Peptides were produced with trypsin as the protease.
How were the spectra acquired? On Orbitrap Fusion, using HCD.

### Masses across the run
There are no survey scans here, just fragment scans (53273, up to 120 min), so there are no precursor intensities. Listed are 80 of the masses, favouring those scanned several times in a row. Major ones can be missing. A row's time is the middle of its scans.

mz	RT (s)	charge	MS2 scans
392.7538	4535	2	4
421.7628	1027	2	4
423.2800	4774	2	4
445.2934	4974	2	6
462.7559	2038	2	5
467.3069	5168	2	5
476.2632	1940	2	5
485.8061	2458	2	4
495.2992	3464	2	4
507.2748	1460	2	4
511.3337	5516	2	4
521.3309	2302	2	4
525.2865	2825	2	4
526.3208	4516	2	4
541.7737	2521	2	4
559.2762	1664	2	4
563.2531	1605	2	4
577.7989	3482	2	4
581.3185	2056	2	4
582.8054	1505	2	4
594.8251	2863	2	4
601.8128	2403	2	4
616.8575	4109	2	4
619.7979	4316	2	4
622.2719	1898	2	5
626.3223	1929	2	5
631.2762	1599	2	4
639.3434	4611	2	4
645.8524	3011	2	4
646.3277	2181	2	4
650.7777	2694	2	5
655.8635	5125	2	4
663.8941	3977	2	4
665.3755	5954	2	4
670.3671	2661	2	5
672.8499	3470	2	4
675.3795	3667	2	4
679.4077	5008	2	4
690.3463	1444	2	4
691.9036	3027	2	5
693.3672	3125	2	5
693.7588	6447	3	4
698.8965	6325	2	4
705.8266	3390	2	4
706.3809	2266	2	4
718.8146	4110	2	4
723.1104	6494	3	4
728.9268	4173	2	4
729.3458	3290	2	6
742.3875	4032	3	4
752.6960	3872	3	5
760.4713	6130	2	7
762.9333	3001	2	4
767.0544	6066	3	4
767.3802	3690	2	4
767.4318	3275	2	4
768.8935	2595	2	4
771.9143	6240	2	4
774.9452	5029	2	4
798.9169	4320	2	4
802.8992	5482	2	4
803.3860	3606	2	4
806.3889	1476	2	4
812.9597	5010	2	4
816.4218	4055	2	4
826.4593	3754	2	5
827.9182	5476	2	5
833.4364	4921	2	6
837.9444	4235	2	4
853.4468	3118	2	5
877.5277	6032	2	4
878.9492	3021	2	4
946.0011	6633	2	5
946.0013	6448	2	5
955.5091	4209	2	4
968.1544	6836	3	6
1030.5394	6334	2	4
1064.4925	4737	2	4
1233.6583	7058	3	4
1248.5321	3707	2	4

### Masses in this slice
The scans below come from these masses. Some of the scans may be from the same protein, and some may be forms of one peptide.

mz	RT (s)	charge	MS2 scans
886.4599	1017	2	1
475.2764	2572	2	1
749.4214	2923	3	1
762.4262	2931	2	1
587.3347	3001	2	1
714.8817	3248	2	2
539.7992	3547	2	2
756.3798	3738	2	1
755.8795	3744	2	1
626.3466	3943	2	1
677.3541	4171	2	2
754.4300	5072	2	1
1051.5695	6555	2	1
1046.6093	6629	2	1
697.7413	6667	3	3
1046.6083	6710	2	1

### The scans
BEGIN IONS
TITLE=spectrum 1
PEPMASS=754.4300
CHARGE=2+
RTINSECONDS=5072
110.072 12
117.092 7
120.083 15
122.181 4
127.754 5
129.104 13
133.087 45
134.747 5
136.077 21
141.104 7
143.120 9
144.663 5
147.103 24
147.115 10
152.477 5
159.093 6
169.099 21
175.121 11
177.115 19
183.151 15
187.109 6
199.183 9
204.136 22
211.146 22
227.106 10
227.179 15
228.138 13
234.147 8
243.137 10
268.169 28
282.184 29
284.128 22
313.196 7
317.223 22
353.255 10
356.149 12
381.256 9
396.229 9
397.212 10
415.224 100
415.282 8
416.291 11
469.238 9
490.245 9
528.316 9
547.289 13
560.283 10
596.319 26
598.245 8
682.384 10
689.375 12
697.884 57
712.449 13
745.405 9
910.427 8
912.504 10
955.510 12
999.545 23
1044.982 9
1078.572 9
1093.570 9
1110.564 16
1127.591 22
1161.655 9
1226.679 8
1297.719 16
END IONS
Peptide candidates:
  IPAVQSMVEHVLGK (99%)
Matched peaks: [(110.072, "H immonium"), (129.104, "y1-H2O"), (147.115, "y1"), (183.151, "a2"), (187.109, "y2-NH3"), (204.136, "y2"), (211.146, "b2"), (268.169, "int PAV"), (282.184, "b3"), (317.223, "y3"), (381.256, "b4"), (396.229, "int PAVQ"), (416.291, "y4"), (596.319, "b11^2+"), (682.384, "y6"), (689.375, "y13-NH3^2+"), (697.884, "y13^2+"), (745.405, "p-H2O^2+"), (912.504, "y8"), (955.510, "b9"), (999.545, "y9"), (1110.564, "y10-NH3"), (1127.591, "y10"), (1226.679, "y11"), (1297.719, "y12")]

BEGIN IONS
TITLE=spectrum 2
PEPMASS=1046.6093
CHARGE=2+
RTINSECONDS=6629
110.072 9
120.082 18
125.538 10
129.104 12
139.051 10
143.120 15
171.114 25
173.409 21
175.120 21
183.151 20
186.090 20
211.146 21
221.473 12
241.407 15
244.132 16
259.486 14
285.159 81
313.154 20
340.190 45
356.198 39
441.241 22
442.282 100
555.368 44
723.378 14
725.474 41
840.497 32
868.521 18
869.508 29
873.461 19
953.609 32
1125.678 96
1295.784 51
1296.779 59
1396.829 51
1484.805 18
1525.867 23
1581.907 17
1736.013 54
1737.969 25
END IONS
Peptide candidates:
  AVNAPLETGITAIDAVLPIGR at M+1 (99%)
Matched peaks: [(143.120, "a2"), (171.114, "b2"), (175.120, "y1"), (183.151, "int PL-CO"), (186.090, "int NA"), (211.146, "int PL"), (285.159, "b3"), (340.190, "int PLE"), (356.198, "b4"), (441.241, "int PLET"), (442.282, "y4"), (555.368, "y5"), (725.474, "y7"), (840.497, "y8"), (1125.678, "y11"), (1295.784, "y13"), (1296.779, "y13 isotope"), (1396.829, "y14"), (1525.867, "y15"), (1736.013, "y17")]

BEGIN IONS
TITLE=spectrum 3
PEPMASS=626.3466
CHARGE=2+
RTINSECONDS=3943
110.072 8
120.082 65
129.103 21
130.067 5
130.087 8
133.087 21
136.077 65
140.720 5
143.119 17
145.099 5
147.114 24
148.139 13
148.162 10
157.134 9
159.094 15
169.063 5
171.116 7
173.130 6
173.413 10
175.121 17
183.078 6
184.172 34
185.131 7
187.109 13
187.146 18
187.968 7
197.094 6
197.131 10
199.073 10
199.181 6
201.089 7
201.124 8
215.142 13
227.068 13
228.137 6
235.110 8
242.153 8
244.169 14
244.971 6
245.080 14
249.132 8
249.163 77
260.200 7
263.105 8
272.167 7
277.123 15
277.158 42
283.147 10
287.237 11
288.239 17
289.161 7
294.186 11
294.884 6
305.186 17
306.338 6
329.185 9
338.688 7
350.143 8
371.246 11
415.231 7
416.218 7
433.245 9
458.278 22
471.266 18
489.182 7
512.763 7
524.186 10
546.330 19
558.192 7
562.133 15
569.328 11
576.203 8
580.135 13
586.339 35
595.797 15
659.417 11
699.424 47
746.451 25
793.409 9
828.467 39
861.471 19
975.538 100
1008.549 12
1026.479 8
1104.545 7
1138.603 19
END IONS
Peptide candidates:
  IYFEIQSPVR (99%)
Matched peaks: [(120.082, "F immonium"), (136.077, "Y immonium"), (175.121, "y1"), (197.131, "int PV"), (242.153, "int IQ"), (249.163, "a2"), (277.123, "int FE"), (277.158, "b2"), (329.185, "int IQS"), (371.246, "y3"), (458.278, "y4"), (586.339, "y5"), (699.424, "y6"), (828.467, "y7"), (975.538, "y8"), (1138.603, "y9")]
Apparently also in the isolation window: EDFDSLLQSAK [z=2] - y1 147.114, b2 245.080, y3 305.186, y4 433.245, y5 546.330, y6 659.417, y7 746.451, y9 1008.549

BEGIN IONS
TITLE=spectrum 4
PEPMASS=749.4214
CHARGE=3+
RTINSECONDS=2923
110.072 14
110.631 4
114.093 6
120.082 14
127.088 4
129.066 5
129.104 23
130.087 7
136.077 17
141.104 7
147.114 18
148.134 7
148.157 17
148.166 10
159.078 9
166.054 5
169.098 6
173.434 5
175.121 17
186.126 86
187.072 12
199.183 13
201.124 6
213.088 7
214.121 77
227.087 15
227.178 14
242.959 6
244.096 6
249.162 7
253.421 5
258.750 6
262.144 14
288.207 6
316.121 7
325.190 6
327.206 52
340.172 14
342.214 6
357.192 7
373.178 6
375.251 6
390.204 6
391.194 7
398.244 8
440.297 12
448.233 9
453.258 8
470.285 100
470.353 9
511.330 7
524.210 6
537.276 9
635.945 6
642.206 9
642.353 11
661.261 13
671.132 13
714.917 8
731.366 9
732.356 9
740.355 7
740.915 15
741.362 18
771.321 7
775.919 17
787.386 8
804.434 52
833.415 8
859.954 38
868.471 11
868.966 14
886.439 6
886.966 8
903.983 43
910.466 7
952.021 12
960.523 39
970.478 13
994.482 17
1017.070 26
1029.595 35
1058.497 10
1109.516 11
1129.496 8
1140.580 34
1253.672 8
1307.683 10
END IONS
Peptide candidates:
  NVILAQGPSLIGIHANEKEDK (99%)
Matched peaks: [(110.072, "H immonium"), (129.104, "y1-H2O"), (130.087, "y1-NH3"), (147.114, "y1"), (186.126, "a2"), (199.183, "int IL-CO"), (201.124, "int SL"), (214.121, "b2"), (227.178, "int IL"), (244.096, "int NE"), (262.144, "y2"), (327.206, "b3"), (373.178, "y3-H2O"), (440.297, "b4"), (511.330, "b5"), (775.919, "y14^2+"), (804.434, "y15^2+"), (833.415, "y7"), (859.954, "y16-NH3^2+"), (868.471, "y16^2+"), (868.966, "y16^2+ isotope"), (903.983, "y17^2+"), (952.021, "y18-NH3^2+"), (960.523, "y18^2+"), (970.478, "y8"), (1017.070, "y19^2+"), (1140.580, "y10"), (1253.672, "y11")]

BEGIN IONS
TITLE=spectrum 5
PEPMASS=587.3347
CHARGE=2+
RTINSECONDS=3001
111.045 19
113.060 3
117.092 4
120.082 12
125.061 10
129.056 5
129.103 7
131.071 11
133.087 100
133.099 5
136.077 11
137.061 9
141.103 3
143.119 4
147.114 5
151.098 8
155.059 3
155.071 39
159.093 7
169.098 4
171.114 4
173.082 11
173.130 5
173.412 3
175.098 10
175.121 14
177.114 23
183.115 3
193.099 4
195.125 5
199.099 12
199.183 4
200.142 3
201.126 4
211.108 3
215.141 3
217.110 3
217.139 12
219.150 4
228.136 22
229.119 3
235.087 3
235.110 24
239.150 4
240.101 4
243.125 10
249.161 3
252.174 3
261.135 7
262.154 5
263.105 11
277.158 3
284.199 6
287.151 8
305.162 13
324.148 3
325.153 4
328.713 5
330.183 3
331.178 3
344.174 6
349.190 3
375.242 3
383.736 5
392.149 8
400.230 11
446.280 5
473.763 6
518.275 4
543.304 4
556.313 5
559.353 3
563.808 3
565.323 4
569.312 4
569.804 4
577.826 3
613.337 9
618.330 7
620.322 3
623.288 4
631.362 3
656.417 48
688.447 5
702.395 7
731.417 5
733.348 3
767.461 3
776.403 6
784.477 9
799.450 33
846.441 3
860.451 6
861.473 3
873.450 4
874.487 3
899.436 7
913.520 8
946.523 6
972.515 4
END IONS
Peptide candidates:
  LNFPALNTQR (65%)
Matched peaks: [(120.082, "F immonium"), (175.121, "y1"), (200.142, "a2"), (211.108, "b2-NH3"), (228.136, "b2"), (400.230, "y7^2+"), (473.763, "y8^2+"), (518.275, "y4"), (543.304, "b5"), (631.362, "y5"), (702.395, "y6"), (799.450, "y7"), (946.523, "y8")]

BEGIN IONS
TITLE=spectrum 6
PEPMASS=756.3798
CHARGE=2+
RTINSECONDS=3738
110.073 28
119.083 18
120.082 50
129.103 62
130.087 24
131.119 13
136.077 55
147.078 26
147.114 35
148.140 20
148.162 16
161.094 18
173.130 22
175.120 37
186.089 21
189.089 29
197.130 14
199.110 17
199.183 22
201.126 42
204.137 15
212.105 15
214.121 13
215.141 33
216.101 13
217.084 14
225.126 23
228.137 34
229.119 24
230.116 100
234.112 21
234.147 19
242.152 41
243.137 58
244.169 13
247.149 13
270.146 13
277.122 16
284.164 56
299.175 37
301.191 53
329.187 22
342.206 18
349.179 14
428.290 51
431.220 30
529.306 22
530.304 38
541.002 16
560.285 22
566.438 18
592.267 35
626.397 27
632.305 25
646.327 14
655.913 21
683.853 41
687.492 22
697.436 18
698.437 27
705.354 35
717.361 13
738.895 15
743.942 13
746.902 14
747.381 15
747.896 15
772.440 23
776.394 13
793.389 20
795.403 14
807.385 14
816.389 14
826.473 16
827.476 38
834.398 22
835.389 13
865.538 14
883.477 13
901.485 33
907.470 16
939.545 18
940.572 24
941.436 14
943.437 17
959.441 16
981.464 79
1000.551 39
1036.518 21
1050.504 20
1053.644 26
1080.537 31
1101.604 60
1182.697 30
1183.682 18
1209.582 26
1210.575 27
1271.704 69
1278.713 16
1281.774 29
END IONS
Peptide candidates:
  TSLEVFEINEDSK at M+1 (99%)
Matched peaks: [(120.082, "F immonium"), (129.103, "y1-H2O"), (130.087, "y1-NH3"), (147.114, "y1"), (161.094, "a2"), (189.089, "b2"), (234.147, "y2"), (284.164, "b3-H2O"), (349.179, "y3"), (431.220, "b4"), (592.267, "y5"), (705.354, "y6"), (816.389, "y7-H2O"), (834.398, "y7"), (901.485, "b8-H2O"), (981.464, "y8"), (1080.537, "y9"), (1209.582, "y10"), (1210.575, "y10 isotope")]

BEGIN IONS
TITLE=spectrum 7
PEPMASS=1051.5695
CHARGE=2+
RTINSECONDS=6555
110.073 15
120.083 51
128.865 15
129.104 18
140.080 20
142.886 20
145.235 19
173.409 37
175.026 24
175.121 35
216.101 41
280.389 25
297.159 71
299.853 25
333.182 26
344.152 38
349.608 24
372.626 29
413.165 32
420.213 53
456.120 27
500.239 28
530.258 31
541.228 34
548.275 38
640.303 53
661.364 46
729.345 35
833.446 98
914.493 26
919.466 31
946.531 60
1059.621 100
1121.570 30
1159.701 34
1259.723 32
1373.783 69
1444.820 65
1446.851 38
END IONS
Peptide candidates:
  GASVEDVANTVLITALQSEGK (99%)
Matched peaks: [(129.104, "y1-H2O"), (216.101, "b3"), (297.159, "b4-H2O"), (333.182, "y3"), (344.152, "int VED"), (420.213, "y4"), (530.258, "y5-H2O"), (541.228, "b6-H2O"), (548.275, "y5"), (640.303, "b7-H2O"), (661.364, "y6"), (729.345, "b8"), (833.446, "y8"), (946.531, "y9"), (1059.621, "y10"), (1259.723, "y12"), (1373.783, "y13"), (1444.820, "y14")]

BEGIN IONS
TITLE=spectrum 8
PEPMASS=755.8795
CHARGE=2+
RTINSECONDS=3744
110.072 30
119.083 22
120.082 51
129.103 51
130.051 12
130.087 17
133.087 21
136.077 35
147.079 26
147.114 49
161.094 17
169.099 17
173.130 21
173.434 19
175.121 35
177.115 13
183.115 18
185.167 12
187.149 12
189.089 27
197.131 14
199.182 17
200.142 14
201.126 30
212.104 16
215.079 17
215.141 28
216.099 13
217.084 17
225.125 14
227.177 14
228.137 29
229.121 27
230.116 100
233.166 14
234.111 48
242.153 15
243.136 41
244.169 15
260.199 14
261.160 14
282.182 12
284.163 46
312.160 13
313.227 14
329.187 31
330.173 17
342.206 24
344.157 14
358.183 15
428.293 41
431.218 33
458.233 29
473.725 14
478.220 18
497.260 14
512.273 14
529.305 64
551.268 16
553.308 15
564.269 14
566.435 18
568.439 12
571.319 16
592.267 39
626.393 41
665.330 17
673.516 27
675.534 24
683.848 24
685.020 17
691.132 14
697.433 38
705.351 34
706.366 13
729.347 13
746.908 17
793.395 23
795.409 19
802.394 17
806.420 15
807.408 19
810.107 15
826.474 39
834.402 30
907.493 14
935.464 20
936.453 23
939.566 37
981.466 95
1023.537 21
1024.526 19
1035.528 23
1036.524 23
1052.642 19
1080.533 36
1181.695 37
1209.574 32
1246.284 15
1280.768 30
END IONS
Peptide candidates:
  TSLEVFEINEDSK (99%)
Matched peaks: [(120.082, "F immonium"), (129.103, "y1-H2O"), (130.087, "y1-NH3"), (147.114, "y1"), (161.094, "a2"), (189.089, "b2"), (284.163, "b3-H2O"), (312.160, "int SLE-H2O"), (330.173, "int SLE"), (342.206, "int LEV"), (431.218, "b4"), (478.220, "y4"), (512.273, "b5-H2O"), (592.267, "y5"), (705.351, "y6"), (834.402, "y7"), (981.466, "y8"), (1080.533, "y9"), (1209.574, "y10")]

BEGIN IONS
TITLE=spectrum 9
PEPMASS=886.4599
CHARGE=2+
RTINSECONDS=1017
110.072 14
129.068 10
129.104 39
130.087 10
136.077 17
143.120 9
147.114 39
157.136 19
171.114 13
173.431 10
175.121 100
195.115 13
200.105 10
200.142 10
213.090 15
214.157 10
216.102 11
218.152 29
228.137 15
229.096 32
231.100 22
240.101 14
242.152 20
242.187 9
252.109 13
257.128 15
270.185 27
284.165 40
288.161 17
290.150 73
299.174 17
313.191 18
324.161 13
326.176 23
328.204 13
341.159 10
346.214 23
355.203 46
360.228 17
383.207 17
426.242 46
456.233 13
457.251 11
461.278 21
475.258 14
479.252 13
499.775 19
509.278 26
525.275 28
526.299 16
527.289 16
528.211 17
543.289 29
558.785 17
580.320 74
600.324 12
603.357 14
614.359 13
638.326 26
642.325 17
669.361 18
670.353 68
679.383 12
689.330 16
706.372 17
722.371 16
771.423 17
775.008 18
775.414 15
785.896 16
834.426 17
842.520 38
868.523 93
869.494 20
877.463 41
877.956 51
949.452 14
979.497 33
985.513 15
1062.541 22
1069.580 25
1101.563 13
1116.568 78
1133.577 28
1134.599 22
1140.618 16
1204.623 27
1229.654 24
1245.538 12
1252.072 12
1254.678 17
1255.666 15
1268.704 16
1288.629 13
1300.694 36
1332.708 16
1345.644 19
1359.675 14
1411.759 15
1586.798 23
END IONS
Peptide candidates:
  ETLQAIHNNLYEQAK (99%)
Matched peaks: [(110.072, "H immonium"), (129.104, "y1-H2O"), (130.087, "y1-NH3"), (136.077, "Y immonium"), (147.114, "y1"), (200.142, "y2-H2O"), (213.090, "b2-H2O"), (218.152, "y2"), (231.100, "b2"), (313.191, "int LQA"), (326.176, "b3-H2O"), (328.204, "y3-H2O"), (346.214, "y3"), (457.251, "y4-H2O"), (475.258, "y4"), (525.275, "b5-H2O"), (543.289, "b5"), (558.785, "y9^2+"), (638.326, "y5"), (642.325, "y11-NH3^2+"), (706.372, "y12-NH3^2+"), (771.423, "y13^2+"), (775.414, "b7-H2O"), (877.463, "p-H2O^2+"), (877.956, "p-NH3^2+"), (979.497, "y8"), (1116.568, "y9"), (1134.599, "b10"), (1229.654, "y10"), (1300.694, "y11")]

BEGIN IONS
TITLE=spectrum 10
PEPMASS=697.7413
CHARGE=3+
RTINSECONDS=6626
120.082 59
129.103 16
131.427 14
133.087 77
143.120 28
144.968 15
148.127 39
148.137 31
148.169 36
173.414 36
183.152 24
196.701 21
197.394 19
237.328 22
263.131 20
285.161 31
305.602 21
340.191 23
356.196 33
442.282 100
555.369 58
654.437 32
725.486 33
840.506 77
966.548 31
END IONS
Peptide candidates:
  AVNAPLETGITAIDAVLPIGR (90%)
Matched peaks: [(143.120, "a2"), (285.161, "b3"), (340.191, "int PLE"), (356.196, "b4"), (442.282, "y4"), (555.369, "y5"), (654.437, "y6"), (725.486, "y7"), (840.506, "y8"), (966.548, "b10")]

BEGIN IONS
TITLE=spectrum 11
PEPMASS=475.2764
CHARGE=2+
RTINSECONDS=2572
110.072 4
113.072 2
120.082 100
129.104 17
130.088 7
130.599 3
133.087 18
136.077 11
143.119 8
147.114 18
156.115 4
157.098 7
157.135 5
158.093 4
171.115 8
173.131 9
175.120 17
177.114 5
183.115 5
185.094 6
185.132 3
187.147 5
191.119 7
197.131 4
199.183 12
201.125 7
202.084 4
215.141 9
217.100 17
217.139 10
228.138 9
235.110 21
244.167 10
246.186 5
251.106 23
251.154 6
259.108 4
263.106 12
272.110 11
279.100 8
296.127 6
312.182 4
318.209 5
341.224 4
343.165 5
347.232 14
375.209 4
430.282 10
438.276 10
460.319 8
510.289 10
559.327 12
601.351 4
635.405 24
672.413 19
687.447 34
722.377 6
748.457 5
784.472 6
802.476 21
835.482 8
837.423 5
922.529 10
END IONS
Peptide candidates:
  FDGGILTVK (99%)
Matched peaks: [(120.082, "F immonium"), (129.104, "y1-H2O"), (130.088, "y1-NH3"), (147.114, "y1"), (228.138, "int GGI"), (235.110, "a2"), (246.186, "y2"), (263.106, "b2"), (341.224, "int GGIL"), (343.165, "int DGGI"), (347.232, "y3"), (460.319, "y4"), (687.447, "y7"), (784.472, "y8-H2O"), (802.476, "y8")]

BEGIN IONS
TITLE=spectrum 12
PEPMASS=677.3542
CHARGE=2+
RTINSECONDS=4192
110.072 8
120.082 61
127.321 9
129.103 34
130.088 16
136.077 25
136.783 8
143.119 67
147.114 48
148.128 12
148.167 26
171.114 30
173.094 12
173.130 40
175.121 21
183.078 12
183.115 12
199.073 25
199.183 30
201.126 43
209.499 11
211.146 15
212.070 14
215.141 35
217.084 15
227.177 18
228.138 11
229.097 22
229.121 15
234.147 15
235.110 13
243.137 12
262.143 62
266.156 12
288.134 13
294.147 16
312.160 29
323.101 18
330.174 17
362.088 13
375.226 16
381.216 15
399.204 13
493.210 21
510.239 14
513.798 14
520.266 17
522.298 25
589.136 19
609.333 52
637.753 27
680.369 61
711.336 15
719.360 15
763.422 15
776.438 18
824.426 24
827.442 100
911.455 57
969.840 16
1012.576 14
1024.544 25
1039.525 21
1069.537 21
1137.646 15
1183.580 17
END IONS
Peptide candidates:
  ESILSLNTDFSK (99%)
Matched peaks: [(120.082, "F immonium"), (129.103, "y1-H2O"), (130.088, "y1-NH3"), (147.114, "y1"), (199.073, "b2-H2O"), (217.084, "b2"), (234.147, "y2"), (312.160, "b3-H2O"), (381.216, "y3"), (711.336, "y6"), (824.426, "y7"), (911.455, "y8"), (1024.544, "y9")]

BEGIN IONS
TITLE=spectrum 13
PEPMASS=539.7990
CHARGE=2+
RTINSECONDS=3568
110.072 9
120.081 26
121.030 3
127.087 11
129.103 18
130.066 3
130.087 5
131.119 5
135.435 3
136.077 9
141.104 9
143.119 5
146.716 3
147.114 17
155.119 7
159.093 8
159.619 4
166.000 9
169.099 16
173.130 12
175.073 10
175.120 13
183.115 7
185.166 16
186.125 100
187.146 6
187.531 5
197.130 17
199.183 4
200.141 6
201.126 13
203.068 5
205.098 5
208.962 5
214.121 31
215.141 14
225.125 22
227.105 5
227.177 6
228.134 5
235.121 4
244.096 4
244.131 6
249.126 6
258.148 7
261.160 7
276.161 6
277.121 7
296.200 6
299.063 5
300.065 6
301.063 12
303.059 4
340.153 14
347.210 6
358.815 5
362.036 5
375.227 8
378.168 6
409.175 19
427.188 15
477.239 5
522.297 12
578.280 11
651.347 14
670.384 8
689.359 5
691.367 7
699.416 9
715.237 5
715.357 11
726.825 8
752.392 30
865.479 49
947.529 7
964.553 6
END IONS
Peptide candidates:
  NVITEFVEK (99%)
Matched peaks: [(120.081, "F immonium"), (129.103, "y1-H2O"), (130.087, "y1-NH3"), (147.114, "y1"), (186.125, "a2"), (214.121, "b2"), (258.148, "y2-H2O"), (276.161, "y2"), (375.227, "y3"), (378.168, "int TEF"), (477.239, "int TEFV"), (522.297, "y4"), (651.347, "y5"), (752.392, "y6"), (865.479, "y7"), (947.529, "y8-NH3"), (964.553, "y8")]

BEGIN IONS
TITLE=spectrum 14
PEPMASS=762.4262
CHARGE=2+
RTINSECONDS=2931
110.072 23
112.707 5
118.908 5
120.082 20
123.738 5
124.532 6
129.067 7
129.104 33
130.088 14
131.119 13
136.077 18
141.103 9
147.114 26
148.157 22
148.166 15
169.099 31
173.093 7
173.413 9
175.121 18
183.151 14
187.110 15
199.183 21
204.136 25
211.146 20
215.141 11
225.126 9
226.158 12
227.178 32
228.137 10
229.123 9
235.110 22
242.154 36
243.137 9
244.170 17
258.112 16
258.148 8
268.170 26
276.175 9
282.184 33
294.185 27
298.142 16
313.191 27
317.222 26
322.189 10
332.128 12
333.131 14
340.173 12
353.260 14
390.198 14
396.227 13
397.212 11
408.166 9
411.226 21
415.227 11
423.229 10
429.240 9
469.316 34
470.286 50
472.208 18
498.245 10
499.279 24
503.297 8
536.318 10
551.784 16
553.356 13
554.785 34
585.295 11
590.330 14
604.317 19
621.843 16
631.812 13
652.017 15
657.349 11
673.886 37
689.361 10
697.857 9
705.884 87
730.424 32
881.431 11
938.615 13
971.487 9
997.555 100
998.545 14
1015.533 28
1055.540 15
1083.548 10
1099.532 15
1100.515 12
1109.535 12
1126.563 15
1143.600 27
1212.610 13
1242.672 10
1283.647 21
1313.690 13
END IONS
Against scan 1, the neutral mass is about 15.99 Da heavier. The peaks in common include scan 1's b2, b3, y1, y2 and y3. Moved by the same mass, divided by the ion's charge: scan 1's b9 to 971.487, b11^2+ to 604.317, y9 to 1015.533, y10 to 1143.600, y11 to 1242.672.
Peptide candidates:
  IPAVQSM(+15.99)VEHVLGK (99%)
Matched peaks: [(110.072, "H immonium"), (129.104, "y1-H2O"), (130.088, "y1-NH3"), (147.114, "y1"), (183.151, "a2"), (187.110, "y2-NH3"), (204.136, "y2"), (211.146, "b2"), (268.170, "int PAV"), (282.184, "b3"), (317.222, "y3"), (396.227, "int PAVQ"), (536.318, "y5-NH3"), (553.356, "y5"), (554.785, "b10^2+"), (604.317, "b11^2+"), (621.843, "y11^2+"), (657.349, "y12^2+"), (673.886, "y13-CH4SO^2+"), (689.361, "b13^2+"), (705.884, "y13^2+"), (730.424, "p-CH4SO^2+"), (971.487, "b9"), (1015.533, "y9"), (1126.563, "y10-NH3"), (1143.600, "y10"), (1242.672, "y11"), (1313.690, "y12")]

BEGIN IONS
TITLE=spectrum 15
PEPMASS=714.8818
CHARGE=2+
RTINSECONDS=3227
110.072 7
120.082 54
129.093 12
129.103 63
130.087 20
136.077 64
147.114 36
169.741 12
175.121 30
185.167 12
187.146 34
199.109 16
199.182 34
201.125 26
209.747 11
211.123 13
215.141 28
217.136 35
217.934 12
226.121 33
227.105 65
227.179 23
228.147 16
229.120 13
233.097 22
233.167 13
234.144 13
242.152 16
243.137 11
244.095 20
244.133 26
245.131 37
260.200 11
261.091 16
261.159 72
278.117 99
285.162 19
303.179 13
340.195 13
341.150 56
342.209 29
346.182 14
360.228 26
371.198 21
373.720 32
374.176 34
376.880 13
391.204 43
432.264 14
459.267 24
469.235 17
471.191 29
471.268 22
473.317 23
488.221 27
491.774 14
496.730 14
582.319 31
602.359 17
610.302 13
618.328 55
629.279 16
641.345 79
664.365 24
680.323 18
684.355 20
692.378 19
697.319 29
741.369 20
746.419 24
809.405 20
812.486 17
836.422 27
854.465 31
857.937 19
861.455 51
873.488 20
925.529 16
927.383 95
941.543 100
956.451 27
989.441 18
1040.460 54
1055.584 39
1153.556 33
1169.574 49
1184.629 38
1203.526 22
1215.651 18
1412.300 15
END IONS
Peptide candidates:
  FPENPEIEIVNK (99%)
Matched peaks: [(120.082, "F immonium"), (129.103, "y1-H2O"), (130.087, "y1-NH3"), (147.114, "y1"), (217.136, "a2"), (244.133, "y2-NH3"), (245.131, "b2"), (261.159, "y2"), (341.150, "int PEN"), (342.209, "int EIV"), (346.182, "a3"), (360.228, "y3"), (374.176, "b3"), (469.235, "int PEIE"), (471.191, "b4-NH3"), (473.317, "y4"), (488.221, "b4"), (582.319, "int PEIEI"), (602.359, "y5"), (641.345, "y11^2+"), (941.543, "y8"), (956.451, "b8"), (1055.584, "y9"), (1184.629, "y10")]
Apparently also in the isolation window: ARPFPDGLAEDIDKGEVSAR [z=3] - y1 175.121, b2 228.147, y4 432.264, y6 618.328, b6 684.355, y7 746.419, b8 854.465, y8 861.455, b11 1169.574

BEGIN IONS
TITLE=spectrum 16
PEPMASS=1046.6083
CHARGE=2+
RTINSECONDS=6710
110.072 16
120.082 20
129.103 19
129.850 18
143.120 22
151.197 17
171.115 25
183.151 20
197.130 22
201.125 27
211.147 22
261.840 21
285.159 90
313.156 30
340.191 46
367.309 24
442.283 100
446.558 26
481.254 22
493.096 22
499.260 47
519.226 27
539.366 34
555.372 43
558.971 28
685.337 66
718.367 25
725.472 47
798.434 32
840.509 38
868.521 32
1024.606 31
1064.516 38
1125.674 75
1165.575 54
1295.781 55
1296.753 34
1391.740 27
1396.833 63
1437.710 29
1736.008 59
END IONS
Peptide candidates:
  AVNAPLETGITAIDAVLPIGR at M+1 (99%)
Matched peaks: [(143.120, "a2"), (171.115, "b2"), (183.151, "int PL-CO"), (211.147, "int PL"), (285.159, "b3"), (340.191, "int PLE"), (442.283, "y4"), (555.372, "y5"), (725.472, "y7"), (840.509, "y8"), (868.521, "y17^2+"), (1125.674, "y11"), (1295.781, "y13"), (1396.833, "y14"), (1736.008, "y17")]

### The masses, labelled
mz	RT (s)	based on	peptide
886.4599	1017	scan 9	ETLQAIHNNLYEQAK
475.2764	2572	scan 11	FDGGILTVK
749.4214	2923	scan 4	NVILAQGPSLIGIHANEKEDK
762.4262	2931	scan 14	IPAVQSM(+15.99)VEHVLGK
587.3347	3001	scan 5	LNFPALNTQR (uncertain)
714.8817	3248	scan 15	FPENPEIEIVNK
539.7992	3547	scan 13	NVITEFVEK
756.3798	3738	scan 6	TSLEVFEINEDSK at M+1
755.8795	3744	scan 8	TSLEVFEINEDSK
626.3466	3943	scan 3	IYFEIQSPVR
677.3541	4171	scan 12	ESILSLNTDFSK
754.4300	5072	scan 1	IPAVQSMVEHVLGK
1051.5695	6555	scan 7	GASVEDVANTVLITALQSEGK
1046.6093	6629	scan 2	AVNAPLETGITAIDAVLPIGR at M+1
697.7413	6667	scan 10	AVNAPLETGITAIDAVLPIGR
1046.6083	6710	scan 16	AVNAPLETGITAIDAVLPIGR at M+1